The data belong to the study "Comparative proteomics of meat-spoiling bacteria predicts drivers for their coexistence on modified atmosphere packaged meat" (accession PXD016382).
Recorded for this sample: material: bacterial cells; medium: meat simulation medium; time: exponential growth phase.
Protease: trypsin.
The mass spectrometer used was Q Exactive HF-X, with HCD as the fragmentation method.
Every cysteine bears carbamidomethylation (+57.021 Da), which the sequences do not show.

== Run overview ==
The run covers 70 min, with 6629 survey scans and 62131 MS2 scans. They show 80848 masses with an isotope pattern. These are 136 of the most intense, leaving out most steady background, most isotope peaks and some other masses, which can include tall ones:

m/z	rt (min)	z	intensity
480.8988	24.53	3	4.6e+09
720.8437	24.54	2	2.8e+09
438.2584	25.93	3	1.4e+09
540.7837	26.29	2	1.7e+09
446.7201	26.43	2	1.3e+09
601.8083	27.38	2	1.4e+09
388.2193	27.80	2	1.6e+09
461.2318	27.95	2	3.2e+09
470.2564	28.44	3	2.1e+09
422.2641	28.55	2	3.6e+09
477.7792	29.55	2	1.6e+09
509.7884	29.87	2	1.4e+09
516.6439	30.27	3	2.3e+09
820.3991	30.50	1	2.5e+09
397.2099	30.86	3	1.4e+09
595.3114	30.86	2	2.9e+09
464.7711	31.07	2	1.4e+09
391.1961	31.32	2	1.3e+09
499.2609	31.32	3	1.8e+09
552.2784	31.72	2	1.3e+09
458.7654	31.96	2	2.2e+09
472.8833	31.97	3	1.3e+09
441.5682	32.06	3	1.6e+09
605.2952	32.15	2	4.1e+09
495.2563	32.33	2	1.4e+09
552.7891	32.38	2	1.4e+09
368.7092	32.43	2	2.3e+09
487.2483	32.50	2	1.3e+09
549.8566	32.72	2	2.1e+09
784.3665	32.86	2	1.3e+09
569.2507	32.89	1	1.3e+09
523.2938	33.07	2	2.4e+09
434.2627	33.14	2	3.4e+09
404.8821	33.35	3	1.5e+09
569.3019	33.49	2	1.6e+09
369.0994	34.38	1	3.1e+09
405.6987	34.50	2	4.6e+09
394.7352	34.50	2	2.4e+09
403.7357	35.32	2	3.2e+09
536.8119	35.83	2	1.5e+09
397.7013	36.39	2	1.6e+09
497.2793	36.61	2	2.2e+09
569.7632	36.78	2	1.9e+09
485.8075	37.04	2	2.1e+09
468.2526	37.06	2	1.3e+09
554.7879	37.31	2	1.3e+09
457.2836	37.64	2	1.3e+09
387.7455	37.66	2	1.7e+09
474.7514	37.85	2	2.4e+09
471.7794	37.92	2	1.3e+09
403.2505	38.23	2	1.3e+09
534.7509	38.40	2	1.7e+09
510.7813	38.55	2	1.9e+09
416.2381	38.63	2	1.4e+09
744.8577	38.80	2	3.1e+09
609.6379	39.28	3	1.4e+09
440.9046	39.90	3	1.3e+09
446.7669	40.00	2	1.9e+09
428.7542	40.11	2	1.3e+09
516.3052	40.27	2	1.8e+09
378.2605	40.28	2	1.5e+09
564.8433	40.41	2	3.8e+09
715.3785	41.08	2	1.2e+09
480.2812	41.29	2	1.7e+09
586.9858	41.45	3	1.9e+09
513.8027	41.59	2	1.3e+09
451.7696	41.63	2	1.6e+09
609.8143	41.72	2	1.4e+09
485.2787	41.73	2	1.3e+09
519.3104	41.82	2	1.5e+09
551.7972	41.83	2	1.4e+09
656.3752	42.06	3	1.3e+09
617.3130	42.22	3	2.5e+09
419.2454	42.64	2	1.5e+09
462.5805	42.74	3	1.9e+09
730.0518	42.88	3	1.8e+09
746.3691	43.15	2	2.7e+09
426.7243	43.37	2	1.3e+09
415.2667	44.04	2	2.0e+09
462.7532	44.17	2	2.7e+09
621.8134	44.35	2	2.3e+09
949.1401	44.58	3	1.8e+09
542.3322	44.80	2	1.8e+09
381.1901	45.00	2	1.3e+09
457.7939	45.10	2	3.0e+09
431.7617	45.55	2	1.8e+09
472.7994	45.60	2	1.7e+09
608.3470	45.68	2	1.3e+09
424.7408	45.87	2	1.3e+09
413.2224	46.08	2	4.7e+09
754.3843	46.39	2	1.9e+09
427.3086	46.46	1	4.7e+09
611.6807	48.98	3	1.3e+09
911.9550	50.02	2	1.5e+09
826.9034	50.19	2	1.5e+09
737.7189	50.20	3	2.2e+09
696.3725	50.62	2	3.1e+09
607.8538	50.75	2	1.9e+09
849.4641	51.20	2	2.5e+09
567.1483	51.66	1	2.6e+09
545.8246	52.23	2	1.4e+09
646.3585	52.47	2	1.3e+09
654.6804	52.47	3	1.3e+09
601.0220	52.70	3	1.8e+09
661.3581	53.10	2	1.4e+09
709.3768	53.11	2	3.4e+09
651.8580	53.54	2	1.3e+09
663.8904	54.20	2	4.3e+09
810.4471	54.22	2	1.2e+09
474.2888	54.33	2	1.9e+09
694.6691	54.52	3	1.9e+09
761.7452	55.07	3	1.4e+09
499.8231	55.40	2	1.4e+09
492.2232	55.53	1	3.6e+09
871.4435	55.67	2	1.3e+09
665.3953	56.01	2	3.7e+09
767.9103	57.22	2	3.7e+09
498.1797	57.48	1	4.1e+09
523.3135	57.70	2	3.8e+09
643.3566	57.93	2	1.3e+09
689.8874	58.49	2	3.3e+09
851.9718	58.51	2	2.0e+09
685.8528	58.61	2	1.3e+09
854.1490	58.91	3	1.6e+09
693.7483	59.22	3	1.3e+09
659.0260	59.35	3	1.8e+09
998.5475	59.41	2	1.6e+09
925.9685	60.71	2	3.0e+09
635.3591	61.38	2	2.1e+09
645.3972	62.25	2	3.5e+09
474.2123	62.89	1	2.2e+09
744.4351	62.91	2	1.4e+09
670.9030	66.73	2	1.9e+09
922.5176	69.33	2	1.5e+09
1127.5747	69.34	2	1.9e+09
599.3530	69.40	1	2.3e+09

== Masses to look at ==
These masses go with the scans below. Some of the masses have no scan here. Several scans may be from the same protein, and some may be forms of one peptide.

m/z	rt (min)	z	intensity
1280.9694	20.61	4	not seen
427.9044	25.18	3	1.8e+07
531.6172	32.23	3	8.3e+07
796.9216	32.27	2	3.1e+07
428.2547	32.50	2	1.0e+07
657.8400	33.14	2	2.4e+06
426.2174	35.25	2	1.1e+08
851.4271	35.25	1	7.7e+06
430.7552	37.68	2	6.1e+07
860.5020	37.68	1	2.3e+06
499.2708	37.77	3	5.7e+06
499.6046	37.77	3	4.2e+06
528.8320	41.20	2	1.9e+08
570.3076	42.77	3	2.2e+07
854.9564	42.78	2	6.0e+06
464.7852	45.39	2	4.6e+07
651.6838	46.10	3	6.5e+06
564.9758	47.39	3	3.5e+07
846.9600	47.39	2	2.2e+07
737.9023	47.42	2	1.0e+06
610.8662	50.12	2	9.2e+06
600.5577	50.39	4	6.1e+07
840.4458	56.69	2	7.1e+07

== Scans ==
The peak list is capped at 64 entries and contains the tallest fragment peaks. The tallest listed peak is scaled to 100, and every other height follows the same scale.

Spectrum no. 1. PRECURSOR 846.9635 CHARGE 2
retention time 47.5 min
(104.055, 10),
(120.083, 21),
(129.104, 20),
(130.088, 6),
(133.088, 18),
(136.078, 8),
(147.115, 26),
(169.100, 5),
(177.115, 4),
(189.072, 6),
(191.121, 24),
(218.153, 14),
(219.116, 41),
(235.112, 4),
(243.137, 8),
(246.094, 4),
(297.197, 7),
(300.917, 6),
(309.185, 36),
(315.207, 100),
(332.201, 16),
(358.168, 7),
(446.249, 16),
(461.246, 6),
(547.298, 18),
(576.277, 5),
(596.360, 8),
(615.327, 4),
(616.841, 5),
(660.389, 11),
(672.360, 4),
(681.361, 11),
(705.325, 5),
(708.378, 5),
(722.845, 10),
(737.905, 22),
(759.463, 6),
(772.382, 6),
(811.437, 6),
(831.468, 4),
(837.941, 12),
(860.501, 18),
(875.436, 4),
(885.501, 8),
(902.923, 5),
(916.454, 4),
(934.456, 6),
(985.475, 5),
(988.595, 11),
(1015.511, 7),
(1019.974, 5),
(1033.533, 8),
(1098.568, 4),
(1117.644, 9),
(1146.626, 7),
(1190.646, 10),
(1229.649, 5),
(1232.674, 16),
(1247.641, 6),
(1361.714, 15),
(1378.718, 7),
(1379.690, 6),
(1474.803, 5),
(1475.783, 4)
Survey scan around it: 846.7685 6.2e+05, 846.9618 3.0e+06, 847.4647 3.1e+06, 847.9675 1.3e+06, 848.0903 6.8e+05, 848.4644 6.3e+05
Call: AFLEDEKTVITMPAK - high, 99%
Protein: Large ribosomal subunit protein bL9 (rplI, A0AAW9K4U2)
Matched peaks: [(104.055, "immonium M"), (120.083, "immonium F"), (129.104, "y1-18"), (130.088, "y1-17"), (147.115, "y1"), (169.100, "int PA"), (191.121, "a2"), (218.153, "y2"), (219.116, "b2"), (243.137, "int LE"), (297.197, "y3-18"), (315.207, "y3"), (332.201, "b3"), (358.168, "int LED"), (446.249, "y4"), (461.246, "b4"), (547.298, "y5"), (576.277, "b5"), (615.327, "b11-18^2"), (616.841, "y11^2"), (660.389, "y6"), (672.360, "y12-18^2"), (681.361, "y12^2"), (705.325, "b6"), (737.905, "y13^2"), (811.437, "y14^2"), (860.501, "y8"), (916.454, "b8-18"), (934.456, "b8"), (988.595, "y9"), (1033.533, "b9"), (1117.644, "y10"), (1146.626, "b10"), (1229.649, "b11-18"), (1232.674, "y11"), (1361.714, "y12"), (1378.718, "b12"), (1474.803, "y13")]

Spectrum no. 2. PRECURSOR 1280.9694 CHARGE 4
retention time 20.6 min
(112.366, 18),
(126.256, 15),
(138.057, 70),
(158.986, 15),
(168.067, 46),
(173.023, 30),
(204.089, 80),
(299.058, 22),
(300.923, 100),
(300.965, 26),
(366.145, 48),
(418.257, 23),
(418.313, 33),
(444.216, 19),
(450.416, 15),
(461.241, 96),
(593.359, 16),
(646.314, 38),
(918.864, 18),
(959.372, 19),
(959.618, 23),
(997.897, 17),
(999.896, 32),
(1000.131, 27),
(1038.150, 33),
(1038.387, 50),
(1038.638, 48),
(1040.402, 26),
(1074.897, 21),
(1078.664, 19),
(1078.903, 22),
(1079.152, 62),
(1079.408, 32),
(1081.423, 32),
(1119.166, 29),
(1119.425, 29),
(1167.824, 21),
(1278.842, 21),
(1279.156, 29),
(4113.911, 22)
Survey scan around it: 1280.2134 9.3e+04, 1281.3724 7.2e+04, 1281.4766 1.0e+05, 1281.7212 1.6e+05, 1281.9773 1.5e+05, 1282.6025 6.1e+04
Call: no confident match

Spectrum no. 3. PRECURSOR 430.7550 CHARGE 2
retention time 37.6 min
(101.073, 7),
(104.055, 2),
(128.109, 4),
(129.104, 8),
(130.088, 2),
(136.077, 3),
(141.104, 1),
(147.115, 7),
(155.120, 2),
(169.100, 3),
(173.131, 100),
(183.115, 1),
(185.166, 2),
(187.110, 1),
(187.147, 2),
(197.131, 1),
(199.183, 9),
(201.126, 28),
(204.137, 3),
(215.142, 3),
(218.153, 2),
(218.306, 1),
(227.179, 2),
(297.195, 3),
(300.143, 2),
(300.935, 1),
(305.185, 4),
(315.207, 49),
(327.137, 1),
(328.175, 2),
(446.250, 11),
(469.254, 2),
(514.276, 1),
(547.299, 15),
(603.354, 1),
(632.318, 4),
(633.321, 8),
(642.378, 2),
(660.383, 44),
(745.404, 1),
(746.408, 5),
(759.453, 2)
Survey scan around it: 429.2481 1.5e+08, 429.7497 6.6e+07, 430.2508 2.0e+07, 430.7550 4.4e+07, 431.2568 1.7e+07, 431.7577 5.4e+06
Compared with scan 1, the neutral mass is about 832.42 Da lighter. Shared peaks include that scan's y1, y2, y3, y4, y5 and y6.
Call: TVITMPAK - high, 99%
Protein: Large ribosomal subunit protein bL9 (rplI, A0AAW9K4U2)
Matched peaks: [(104.055, "immonium M"), (129.104, "y1-18"), (130.088, "y1-17"), (141.104, "int PA-28"), (147.115, "y1"), (169.100, "int PA"), (173.131, "a2"), (183.115, "b2-18"), (187.147, "int IT-28"), (197.131, "int IT-18"), (201.126, "b2"), (215.142, "int IT"), (218.153, "y2"), (297.195, "y3-18"), (300.143, "int MPA"), (315.207, "y3"), (446.250, "y4"), (547.299, "y5"), (642.378, "y6-18"), (660.383, "y6"), (759.453, "y7")]

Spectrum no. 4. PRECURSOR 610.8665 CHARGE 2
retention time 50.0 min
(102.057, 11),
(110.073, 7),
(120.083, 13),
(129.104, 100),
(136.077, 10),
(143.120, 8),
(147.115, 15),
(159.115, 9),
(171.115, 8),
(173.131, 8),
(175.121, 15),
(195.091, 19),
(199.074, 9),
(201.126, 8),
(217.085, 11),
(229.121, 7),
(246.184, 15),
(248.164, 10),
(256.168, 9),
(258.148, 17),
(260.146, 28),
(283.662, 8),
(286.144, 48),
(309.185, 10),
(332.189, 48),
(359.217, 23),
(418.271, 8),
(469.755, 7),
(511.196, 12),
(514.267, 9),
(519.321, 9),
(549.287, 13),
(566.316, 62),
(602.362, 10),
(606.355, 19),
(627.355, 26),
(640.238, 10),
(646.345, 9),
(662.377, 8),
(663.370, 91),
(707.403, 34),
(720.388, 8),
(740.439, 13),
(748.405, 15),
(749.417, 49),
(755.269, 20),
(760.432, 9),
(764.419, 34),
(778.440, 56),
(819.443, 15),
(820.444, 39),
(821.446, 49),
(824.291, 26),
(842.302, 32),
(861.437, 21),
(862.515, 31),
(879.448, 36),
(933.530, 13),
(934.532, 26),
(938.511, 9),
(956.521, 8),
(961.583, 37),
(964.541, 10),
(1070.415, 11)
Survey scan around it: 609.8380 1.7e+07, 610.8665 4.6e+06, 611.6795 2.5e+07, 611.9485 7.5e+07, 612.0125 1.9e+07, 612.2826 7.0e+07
Call: MKVIFLQDVK - high, 99%
Protein: Large ribosomal subunit protein bL9 (rplI, A0AAW9K4U2)
Matched peaks: [(120.083, "immonium F"), (129.104, "y1-18"), (147.115, "y1"), (246.184, "y2"), (260.146, "b2"), (359.217, "b3"), (602.362, "y5"), (862.515, "y7"), (961.583, "y8")]
Likely co-fragmented peptide: ANKAELIESVATSTGLTK, 3+, precursor 611.68. Ions: y2 248.164, y4 418.271, b5 514.267, y5 519.321, y6 606.355, b6 627.355, y7 707.403, b7 740.439, y8 778.440, b9 956.521, y10 964.541

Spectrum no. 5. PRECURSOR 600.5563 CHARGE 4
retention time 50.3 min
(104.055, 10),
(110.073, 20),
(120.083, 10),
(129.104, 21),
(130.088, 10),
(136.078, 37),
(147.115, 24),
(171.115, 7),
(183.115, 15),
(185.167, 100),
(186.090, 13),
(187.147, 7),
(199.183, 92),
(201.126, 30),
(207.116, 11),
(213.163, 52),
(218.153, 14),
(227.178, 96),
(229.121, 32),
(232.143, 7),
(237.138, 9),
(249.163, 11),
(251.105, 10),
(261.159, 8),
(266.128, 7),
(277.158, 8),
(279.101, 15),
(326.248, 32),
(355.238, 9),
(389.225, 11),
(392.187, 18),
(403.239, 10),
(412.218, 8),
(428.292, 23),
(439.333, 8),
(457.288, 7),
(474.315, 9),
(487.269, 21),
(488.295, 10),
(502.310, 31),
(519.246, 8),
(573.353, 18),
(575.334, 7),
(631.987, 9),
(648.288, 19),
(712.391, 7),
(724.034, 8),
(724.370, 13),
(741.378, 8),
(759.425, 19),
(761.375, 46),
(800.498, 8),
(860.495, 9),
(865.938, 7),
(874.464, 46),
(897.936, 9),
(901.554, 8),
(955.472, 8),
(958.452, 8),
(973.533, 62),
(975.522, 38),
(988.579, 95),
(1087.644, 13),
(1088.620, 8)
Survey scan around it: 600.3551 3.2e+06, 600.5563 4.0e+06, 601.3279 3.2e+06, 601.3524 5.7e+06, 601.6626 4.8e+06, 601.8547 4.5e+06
Call: no confident match

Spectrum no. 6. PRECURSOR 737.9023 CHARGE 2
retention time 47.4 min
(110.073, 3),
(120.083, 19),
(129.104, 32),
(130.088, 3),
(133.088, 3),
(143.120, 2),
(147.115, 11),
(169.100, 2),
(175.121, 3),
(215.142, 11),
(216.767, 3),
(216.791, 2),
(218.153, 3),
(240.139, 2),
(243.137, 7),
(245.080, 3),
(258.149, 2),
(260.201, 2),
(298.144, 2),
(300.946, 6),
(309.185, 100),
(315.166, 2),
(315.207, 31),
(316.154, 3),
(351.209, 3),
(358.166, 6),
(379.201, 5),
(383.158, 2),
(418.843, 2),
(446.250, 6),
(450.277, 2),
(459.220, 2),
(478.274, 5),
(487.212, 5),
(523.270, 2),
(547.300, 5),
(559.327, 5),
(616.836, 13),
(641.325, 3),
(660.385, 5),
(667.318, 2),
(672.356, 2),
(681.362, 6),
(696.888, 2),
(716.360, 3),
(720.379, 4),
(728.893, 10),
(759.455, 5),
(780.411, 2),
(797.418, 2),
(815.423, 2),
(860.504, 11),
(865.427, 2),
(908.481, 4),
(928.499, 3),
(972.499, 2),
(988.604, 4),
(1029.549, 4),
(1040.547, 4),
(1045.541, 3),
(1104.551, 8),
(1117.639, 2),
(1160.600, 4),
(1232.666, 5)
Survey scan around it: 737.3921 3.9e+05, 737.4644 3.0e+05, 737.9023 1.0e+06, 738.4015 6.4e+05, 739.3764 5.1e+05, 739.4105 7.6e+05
Against scan 1, this peptide measures about 218.12 Da lighter. The peaks in common include that scan's y5, y6, y8, y9, y10, y11, y11^2 and y12^2. Shifted by that mass: that scan's b6 to 487.212 (b4 here), b9 to 815.423 (b7 here), b10 to 928.499 (b8 here), b12 to 1160.600 (b10 here).
Call: LEDEKTVITMPAK - high, 99%
Protein: Large ribosomal subunit protein bL9 (rplI, A0AAW9K4U2)
Matched peaks: [(129.104, "y1-18"), (130.088, "y1-17"), (147.115, "y1"), (169.100, "int PA"), (215.142, "a2"), (218.153, "y2"), (240.139, "int EK-18"), (243.137, "b2"), (245.080, "int ED"), (258.149, "int EK"), (315.207, "y3"), (358.166, "b3"), (446.250, "y4"), (487.212, "b4"), (547.300, "y5"), (559.327, "y10^2"), (616.836, "y11^2"), (660.385, "y6"), (672.356, "y12-18^2"), (681.362, "y12^2"), (716.360, "b6"), (728.893, "precursor-18^2"), (759.455, "y7"), (797.418, "b7-18"), (815.423, "b7"), (860.504, "y8"), (928.499, "b8"), (988.604, "y9"), (1029.549, "b9"), (1117.639, "y10"), (1160.600, "b10"), (1232.666, "y11")]

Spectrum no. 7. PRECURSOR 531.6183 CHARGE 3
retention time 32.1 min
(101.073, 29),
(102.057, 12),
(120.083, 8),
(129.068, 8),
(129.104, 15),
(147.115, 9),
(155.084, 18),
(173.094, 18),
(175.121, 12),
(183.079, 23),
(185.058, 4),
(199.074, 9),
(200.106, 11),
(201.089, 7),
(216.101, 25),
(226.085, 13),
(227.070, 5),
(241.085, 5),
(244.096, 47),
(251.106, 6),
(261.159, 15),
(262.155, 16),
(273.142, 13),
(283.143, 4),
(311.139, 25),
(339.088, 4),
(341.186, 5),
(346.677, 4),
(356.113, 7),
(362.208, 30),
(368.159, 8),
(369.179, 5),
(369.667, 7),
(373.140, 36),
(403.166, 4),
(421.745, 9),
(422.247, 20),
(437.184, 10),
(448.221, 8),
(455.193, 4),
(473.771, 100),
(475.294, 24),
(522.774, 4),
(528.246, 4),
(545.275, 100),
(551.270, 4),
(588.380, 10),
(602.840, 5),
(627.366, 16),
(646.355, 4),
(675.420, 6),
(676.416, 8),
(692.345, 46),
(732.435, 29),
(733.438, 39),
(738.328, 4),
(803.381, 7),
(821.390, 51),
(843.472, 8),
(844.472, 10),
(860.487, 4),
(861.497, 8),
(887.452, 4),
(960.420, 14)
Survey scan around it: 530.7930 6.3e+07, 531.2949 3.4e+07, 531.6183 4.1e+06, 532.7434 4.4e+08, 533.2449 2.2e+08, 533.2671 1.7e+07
Call: EATSSSLSELQGQKK - fairly high, 90%
Protein: Large ribosomal subunit protein bL9 (rplI, A0AAW9K4U2)
Matched peaks: [(102.057, "a1"), (147.115, "y1"), (173.094, "a2"), (183.079, "b2-18"), (201.089, "b2"), (602.840, "y11^2"), (646.355, "y12^2")]

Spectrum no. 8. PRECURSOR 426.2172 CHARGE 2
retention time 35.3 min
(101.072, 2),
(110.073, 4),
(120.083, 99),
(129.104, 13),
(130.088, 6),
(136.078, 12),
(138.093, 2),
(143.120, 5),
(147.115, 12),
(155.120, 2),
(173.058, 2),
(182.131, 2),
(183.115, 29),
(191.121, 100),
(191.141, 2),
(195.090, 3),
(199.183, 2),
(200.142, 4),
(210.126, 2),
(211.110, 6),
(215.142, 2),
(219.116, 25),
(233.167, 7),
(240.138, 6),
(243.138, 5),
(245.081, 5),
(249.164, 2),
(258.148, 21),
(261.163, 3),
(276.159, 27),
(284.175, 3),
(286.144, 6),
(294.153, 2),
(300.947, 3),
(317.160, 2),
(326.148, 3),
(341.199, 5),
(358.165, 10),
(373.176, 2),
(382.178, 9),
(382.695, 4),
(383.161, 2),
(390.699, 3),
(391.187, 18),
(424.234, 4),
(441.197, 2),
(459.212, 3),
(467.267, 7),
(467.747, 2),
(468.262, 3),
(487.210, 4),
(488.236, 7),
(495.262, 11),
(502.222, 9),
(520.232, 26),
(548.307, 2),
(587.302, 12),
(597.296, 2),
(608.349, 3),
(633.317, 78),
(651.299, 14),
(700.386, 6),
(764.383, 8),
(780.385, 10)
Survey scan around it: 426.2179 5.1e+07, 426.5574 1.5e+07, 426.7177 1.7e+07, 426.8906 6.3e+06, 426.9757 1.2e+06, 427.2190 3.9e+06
Against scan 1, this peptide measures about 841.49 Da lighter. Shared peaks include scan 1's b2 and y1. Shifted by that mass, divided by the ion's charge: scan 1's y10 to 276.159 (y2 here), y11 to 391.187 (y3 here), y12 to 520.232 (y4 here), y13 to 633.317 (y5 here), y13^2 to 317.160 (y5^2 here).
Call: AFLEDEK - high, 99%
Protein: Large ribosomal subunit protein bL9 (rplI, A0AAW9K4U2)
Matched peaks: [(120.083, "immonium F"), (129.104, "y1-18"), (130.088, "y1-17"), (147.115, "y1"), (191.121, "a2"), (215.142, "int LE-28"), (219.116, "b2"), (233.167, "int FL-28"), (243.138, "int LE"), (245.081, "int ED"), (258.148, "y2-18"), (261.163, "int FL"), (276.159, "y2"), (317.160, "y5^2"), (358.165, "int LED"), (373.176, "y3-18"), (390.699, "y6^2"), (391.187, "y3"), (487.210, "int LEDE"), (502.222, "y4-18"), (520.232, "y4"), (633.317, "y5"), (780.385, "y6")]
Likely co-fragmented peptide: QVDGIIYM[Oxidation]GHK, 3+, precursor 426.22. Ions: y2 284.175, y3 341.199, y4 488.236, y5 651.299, y6 764.383

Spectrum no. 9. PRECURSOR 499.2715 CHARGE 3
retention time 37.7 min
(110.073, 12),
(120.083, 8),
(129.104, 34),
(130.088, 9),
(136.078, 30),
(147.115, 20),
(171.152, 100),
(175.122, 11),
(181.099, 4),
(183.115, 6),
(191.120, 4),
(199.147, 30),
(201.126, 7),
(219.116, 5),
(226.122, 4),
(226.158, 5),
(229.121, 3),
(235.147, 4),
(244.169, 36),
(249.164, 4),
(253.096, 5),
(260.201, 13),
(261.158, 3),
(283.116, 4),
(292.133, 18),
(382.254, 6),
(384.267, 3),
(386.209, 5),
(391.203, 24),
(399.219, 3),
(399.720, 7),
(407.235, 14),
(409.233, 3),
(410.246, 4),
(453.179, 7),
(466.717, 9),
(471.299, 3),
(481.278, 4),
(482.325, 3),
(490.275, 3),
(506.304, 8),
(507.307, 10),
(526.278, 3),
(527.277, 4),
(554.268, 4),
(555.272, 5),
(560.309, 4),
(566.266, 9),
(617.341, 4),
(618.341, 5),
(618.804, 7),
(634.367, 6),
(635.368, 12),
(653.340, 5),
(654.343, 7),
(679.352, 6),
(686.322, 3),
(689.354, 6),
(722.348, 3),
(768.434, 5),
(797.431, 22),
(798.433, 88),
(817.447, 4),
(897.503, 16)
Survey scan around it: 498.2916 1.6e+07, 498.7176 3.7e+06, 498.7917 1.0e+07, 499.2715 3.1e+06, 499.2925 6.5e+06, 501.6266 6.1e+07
Call: HDAEILKEANDLK - fairly high, 90%
Protein: Large ribosomal subunit protein bL9 (rplI, A0AAW9K4U2)
Matched peaks: [(110.073, "immonium H"), (129.104, "y1-18"), (130.088, "y1-17"), (147.115, "y1"), (253.096, "b2"), (260.201, "y2"), (409.233, "y7^2"), (453.179, "b4"), (560.309, "y5"), (566.266, "b5"), (618.804, "b11^2"), (679.352, "b6"), (689.354, "y6"), (817.447, "y7")]
Likely co-fragmented peptide: VVYQVYPK, 2+, precursor 498.29. Ions: b2 199.147, y2 244.169, y3 407.235, b4 490.275, y4 506.304, y5 634.367, y6 797.431

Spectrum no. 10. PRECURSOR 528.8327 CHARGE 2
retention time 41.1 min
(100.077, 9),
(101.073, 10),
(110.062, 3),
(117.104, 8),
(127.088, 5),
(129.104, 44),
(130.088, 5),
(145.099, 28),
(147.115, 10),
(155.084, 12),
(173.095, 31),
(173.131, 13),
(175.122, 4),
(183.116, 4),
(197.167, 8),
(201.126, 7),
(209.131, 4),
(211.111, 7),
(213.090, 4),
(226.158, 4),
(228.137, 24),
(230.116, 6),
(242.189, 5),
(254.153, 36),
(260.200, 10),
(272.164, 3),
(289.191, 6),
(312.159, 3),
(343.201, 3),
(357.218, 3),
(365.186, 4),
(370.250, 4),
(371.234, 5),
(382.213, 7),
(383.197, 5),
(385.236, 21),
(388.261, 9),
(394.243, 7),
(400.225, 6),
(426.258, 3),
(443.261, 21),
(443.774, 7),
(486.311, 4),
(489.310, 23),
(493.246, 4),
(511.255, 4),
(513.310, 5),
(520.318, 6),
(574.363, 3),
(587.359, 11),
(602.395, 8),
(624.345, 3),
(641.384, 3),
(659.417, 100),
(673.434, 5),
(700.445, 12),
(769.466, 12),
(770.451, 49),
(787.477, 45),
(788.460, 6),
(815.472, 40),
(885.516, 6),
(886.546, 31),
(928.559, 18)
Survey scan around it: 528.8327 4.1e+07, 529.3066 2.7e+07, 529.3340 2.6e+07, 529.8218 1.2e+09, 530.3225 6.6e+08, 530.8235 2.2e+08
Call: KIDLTTPIR - fairly high, 90%
Protein: Large ribosomal subunit protein bL9 (rplI, A0AAW9K4U2)
Matched peaks: [(175.122, "y1"), (242.189, "b2"), (357.218, "b3"), (385.236, "b7^2"), (486.311, "y4"), (520.318, "precursor-17^2"), (587.359, "y5"), (700.445, "y6"), (815.472, "y7"), (928.559, "y8")]
Likely co-fragmented peptide: ATVQGLTQLK, 2+, precursor 529.82. Ions: y1 147.115, b2 173.095, y2 260.200, b3 272.164, y3 388.261, b4 400.225, y4 489.310, y5 602.395, y6 659.417, y7 787.477, y8 886.546

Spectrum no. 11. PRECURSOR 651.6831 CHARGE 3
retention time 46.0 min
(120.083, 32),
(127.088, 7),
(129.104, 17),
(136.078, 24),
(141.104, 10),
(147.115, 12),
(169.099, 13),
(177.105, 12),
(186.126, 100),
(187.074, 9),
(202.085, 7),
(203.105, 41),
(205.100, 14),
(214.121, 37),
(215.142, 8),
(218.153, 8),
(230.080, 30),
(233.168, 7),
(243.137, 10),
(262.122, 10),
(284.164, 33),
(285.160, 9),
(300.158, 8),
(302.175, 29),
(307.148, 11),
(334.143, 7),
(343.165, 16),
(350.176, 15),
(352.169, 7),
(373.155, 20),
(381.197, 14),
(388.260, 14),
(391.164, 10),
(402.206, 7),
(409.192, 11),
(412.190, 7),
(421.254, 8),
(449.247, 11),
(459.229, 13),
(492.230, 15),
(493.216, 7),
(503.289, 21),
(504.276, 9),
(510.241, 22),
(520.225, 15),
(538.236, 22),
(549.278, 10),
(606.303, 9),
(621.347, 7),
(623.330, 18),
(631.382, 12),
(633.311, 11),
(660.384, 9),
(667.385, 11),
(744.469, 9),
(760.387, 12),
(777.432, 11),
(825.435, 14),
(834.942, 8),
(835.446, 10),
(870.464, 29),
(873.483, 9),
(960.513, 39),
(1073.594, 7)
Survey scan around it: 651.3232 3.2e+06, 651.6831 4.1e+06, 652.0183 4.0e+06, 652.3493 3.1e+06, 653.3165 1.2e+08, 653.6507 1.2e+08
Call: NVADGYAQNYLIKN[Deamidated]GLAK - high, 99%
Protein: Large ribosomal subunit protein bL9 (rplI, A0AAW9K4U2)
Matched peaks: [(129.104, "y1-18"), (136.078, "immonium Y"), (147.115, "y1"), (186.126, "a2"), (214.121, "b2"), (218.153, "y2"), (285.160, "b3"), (343.165, "int VADG"), (388.260, "y4"), (503.289, "y5"), (631.382, "y6"), (667.385, "y12^2"), (744.469, "y7"), (777.432, "y14^2"), (834.942, "y15^2"), (835.446, "y15^2 isotope"), (870.464, "y16^2")]

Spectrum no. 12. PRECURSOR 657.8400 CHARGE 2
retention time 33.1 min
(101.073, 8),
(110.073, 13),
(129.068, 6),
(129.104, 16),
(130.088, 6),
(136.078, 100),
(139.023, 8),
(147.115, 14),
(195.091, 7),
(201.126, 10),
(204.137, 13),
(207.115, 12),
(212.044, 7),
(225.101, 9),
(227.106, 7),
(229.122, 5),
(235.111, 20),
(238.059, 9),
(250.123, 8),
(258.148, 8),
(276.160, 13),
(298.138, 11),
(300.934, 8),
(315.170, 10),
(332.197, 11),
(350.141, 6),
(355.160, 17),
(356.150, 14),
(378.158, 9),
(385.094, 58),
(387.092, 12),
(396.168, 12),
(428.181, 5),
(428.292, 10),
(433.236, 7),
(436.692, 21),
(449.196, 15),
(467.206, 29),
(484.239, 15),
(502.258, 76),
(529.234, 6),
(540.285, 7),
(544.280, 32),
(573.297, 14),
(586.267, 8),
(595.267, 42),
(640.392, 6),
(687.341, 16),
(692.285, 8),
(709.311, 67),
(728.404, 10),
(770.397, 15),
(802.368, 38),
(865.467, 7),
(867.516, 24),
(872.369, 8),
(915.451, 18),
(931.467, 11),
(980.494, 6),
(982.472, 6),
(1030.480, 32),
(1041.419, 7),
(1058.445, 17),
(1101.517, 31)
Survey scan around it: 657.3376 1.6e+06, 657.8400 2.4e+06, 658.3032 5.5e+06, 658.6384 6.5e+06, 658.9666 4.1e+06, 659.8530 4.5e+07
Call: no peptide assigned

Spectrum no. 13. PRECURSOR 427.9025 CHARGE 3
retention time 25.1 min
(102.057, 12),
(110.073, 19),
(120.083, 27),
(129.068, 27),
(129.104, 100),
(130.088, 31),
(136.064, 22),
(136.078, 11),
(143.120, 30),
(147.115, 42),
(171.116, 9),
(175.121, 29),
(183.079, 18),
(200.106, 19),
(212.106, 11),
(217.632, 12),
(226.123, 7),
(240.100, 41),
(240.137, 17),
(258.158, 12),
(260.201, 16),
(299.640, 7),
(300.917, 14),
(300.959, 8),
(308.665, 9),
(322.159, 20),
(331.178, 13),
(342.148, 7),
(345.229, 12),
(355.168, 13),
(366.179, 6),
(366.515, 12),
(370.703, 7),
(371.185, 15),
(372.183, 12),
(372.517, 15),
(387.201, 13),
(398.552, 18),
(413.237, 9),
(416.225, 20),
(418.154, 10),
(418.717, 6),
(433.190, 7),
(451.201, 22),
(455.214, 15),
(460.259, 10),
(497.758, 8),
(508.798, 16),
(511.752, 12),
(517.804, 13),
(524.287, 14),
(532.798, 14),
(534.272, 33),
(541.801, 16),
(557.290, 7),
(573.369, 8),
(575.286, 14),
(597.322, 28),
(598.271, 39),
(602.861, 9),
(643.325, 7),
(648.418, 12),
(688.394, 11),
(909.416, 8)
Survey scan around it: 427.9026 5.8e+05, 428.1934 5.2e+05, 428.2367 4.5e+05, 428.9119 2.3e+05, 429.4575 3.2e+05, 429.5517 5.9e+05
Call: AQEKHDAEILK - high, 99%
Protein: Large ribosomal subunit protein bL9 (rplI, A0AAW9K4U2)
Matched peaks: [(102.057, "immonium E"), (110.073, "immonium H"), (129.104, "y1-18"), (130.088, "y1-17"), (147.115, "y1"), (183.079, "b2-17"), (200.106, "b2"), (260.201, "y2"), (355.168, "b6^2"), (413.237, "y7^2"), (455.214, "b8^2"), (511.752, "b9^2"), (532.798, "y9-18^2"), (541.801, "y9^2"), (573.369, "y5"), (597.322, "y10-17^2"), (688.394, "y6"), (909.416, "b8")]

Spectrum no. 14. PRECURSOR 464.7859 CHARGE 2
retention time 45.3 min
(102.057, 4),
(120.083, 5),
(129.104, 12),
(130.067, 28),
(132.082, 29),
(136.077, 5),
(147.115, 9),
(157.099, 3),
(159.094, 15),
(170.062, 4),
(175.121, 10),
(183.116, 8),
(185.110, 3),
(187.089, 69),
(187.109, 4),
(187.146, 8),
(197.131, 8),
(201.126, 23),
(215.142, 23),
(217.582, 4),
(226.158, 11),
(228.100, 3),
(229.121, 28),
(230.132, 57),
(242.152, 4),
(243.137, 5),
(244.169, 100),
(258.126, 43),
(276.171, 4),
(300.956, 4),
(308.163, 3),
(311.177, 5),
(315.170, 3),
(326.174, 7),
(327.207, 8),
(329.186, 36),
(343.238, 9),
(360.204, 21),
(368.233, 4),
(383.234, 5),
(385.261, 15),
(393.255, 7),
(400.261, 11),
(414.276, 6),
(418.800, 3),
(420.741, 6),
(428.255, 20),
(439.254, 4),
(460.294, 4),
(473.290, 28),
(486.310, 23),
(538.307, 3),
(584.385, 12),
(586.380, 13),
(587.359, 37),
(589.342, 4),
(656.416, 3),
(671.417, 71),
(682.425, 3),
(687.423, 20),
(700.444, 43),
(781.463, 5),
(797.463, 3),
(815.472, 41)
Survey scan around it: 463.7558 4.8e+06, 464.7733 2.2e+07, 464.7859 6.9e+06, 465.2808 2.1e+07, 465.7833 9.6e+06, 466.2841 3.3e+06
Compared with scan 10, this peptide measures about 128.09 Da lighter. Recurring here: scan 10's y1, y4, y5, y6 and y7. Moved by the same mass: scan 10's b3 to 229.121 (b2 here).
Call: IDLTTPIR - fairly high, 90%
Protein: Large ribosomal subunit protein bL9 (rplI, A0AAW9K4U2)
Matched peaks: [(175.121, "y1"), (201.126, "a2"), (229.121, "b2"), (368.233, "y3-17"), (385.261, "y3"), (486.310, "y4"), (587.359, "y5"), (700.444, "y6"), (797.463, "y7-18"), (815.472, "y7")]
Likely co-fragmented peptide: AWSGLAVPK, 2+, precursor 464.77. Ions: y1 147.115, y2 244.169, b2 258.126, y3 343.238, y4 414.276, y6 584.385, y7 671.417

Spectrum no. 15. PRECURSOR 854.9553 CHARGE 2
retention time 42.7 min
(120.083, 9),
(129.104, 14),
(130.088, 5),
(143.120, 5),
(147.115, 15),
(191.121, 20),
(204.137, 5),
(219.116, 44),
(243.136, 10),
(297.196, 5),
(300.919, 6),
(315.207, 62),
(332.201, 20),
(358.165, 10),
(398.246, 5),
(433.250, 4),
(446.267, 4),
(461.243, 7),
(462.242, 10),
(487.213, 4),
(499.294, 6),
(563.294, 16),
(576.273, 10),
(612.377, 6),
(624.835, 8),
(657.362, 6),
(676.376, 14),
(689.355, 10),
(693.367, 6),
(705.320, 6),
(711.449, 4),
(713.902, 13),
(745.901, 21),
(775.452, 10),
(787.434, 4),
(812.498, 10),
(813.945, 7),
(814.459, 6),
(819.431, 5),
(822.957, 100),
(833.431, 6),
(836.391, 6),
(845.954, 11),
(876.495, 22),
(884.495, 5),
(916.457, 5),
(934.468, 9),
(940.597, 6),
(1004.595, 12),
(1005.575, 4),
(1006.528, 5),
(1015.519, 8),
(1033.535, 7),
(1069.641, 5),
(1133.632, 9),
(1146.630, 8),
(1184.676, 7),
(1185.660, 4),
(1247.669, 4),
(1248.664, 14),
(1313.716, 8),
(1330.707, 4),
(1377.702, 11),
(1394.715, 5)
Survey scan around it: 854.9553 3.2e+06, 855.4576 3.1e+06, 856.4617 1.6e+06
Against scan 1, this peptide measures about 15.98 Da heavier. The peaks in common include that scan's b4, b5, b6, b8, b9, b10, y1 and y3. Moved by the same mass: scan 1's b12 to 1394.715, y4 to 462.242, y5 to 563.294, y6 to 676.376, y8 to 876.495.
Call: AFLEDEKTVITM[Oxidation]PAK - high, 99%
Protein: Large ribosomal subunit protein bL9 (rplI, A0AAW9K4U2)
Matched peaks: [(120.083, "immonium F"), (129.104, "y1-18"), (130.088, "y1-17"), (147.115, "y1"), (191.121, "a2"), (219.116, "b2"), (243.136, "int LE"), (297.196, "y3-18"), (315.207, "y3"), (332.201, "b3"), (358.165, "int LED"), (398.246, "y4-64"), (433.250, "a4"), (461.243, "b4"), (462.242, "y4"), (487.213, "int LEDE"), (499.294, "y5-64"), (563.294, "y5"), (576.273, "b5"), (612.377, "y6-64"), (624.835, "y11^2"), (657.362, "y12-64^2"), (676.376, "y6"), (689.355, "y12^2"), (705.320, "b6"), (711.449, "y7-64"), (713.902, "y13-64^2"), (745.901, "y13^2"), (775.452, "y7"), (787.434, "y14-64^2"), (812.498, "y8-64"), (819.431, "y14^2"), (822.957, "precursor-64^2"), (845.954, "precursor-18^2"), (876.495, "y8"), (916.457, "b8-18"), (934.468, "b8"), (940.597, "y9-64"), (1004.595, "y9"), (1015.519, "b9-18"), (1033.535, "b9"), (1069.641, "y10-64"), (1133.632, "y10"), (1146.630, "b10"), (1247.669, "b11"), (1248.664, "y11"), (1313.716, "y12-64"), (1330.707, "b12-64"), (1377.702, "y12"), (1394.715, "b12")]

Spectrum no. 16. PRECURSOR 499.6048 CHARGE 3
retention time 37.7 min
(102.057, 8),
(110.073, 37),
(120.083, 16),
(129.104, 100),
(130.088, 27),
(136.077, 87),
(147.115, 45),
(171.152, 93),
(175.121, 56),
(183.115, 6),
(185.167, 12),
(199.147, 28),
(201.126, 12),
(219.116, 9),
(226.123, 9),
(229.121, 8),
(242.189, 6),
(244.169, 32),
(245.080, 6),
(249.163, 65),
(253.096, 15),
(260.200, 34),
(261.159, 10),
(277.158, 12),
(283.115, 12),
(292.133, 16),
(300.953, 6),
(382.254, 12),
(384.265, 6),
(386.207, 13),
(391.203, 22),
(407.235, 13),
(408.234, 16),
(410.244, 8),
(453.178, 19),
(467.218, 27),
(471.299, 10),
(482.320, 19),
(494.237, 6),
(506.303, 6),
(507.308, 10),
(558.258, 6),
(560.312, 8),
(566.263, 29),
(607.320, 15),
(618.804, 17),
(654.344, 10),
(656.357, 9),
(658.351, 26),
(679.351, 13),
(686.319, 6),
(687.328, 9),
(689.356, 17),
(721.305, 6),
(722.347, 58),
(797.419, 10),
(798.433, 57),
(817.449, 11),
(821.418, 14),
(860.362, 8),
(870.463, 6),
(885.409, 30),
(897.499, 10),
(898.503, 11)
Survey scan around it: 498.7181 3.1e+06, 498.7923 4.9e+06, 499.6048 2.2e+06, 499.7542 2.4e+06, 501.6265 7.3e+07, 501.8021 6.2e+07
Call: HDAEILKEANDLK isolated at M+1 - high, 99%
Protein: Large ribosomal subunit protein bL9 (rplI, A0AAW9K4U2)
Matched peaks: [(102.057, "immonium E"), (110.073, "immonium H"), (129.104, "y1-18"), (130.088, "y1-17"), (147.115, "y1"), (242.189, "y2-18"), (253.096, "b2"), (260.200, "y2"), (453.178, "b4"), (560.312, "y5"), (566.263, "b5"), (618.804, "b11^2"), (679.351, "b6"), (689.356, "y6"), (817.449, "y7")]

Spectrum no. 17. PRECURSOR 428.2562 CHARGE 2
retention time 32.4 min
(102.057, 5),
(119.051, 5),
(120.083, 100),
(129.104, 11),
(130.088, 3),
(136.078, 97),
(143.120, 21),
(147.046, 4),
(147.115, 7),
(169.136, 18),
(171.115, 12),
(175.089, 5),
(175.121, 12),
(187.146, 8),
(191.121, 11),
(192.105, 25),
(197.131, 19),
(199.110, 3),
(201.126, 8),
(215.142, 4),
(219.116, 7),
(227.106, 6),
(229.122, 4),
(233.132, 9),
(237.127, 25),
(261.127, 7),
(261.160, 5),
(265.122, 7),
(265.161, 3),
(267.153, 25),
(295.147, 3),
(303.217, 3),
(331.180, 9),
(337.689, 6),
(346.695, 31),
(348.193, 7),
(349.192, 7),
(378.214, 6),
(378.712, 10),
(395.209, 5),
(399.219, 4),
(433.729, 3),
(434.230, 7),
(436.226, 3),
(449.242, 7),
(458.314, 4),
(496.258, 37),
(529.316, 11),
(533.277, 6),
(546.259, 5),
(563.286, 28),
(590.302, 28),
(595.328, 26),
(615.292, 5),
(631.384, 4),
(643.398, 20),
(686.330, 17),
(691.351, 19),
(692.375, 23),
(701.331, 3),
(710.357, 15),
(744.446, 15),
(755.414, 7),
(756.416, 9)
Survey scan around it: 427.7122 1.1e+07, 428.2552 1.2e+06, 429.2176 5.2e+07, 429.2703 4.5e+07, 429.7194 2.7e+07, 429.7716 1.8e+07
Call: [Gln->pyro-Glu]-QIADAVKK - low, 50% or another sequence or form - low, 50%
Protein: Large ribosomal subunit protein bL9 (rplI, A0AAW9K4U2), if the peptide is right
Matched peaks: [(130.088, "y1-17"), (147.115, "y1"), (197.131, "a2"), (563.286, "b6-18"), (631.384, "y6"), (692.375, "b7-17")]

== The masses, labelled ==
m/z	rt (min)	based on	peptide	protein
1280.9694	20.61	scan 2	not assigned	-
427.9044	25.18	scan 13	AQEKHDAEILK	rplI
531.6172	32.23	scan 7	EATSSSLSELQGQKK	rplI
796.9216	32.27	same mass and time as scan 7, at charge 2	EATSSSLSELQGQKK	rplI
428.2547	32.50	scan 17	[Gln->pyro-Glu]-QIADAVKK (only a guess)	rplI, if the peptide is right
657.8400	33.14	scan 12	not assigned	-
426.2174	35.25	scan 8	AFLEDEK	rplI
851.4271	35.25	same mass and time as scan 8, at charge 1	AFLEDEK	rplI
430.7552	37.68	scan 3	TVITMPAK	rplI
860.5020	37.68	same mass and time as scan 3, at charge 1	TVITMPAK	rplI
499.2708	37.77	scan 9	HDAEILKEANDLK	rplI
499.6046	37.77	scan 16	HDAEILKEANDLK isolated at M+1	rplI
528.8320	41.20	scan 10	KIDLTTPIR	rplI
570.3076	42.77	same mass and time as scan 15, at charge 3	AFLEDEKTVITM[Oxidation]PAK	rplI
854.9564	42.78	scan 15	AFLEDEKTVITM[Oxidation]PAK	rplI
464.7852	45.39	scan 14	IDLTTPIR	rplI
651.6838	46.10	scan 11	NVADGYAQNYLIKN[Deamidated]GLAK	rplI
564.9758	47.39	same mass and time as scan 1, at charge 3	AFLEDEKTVITMPAK	rplI
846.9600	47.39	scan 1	AFLEDEKTVITMPAK	rplI
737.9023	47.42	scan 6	LEDEKTVITMPAK	rplI
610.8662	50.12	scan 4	MKVIFLQDVK	rplI
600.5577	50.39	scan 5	not assigned	-
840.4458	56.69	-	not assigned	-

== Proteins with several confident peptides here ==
- Scans 1, 3, 4, 6, 7, 8, 9, 10, 11, 13, 14, 15 and 16: 11 peptides of Large ribosomal subunit protein bL9 (rplI, A0AAW9K4U2). These scans cover residues 1-10, 20-84 and 116-124 of its 151 residues. Scan 17 may belong here too.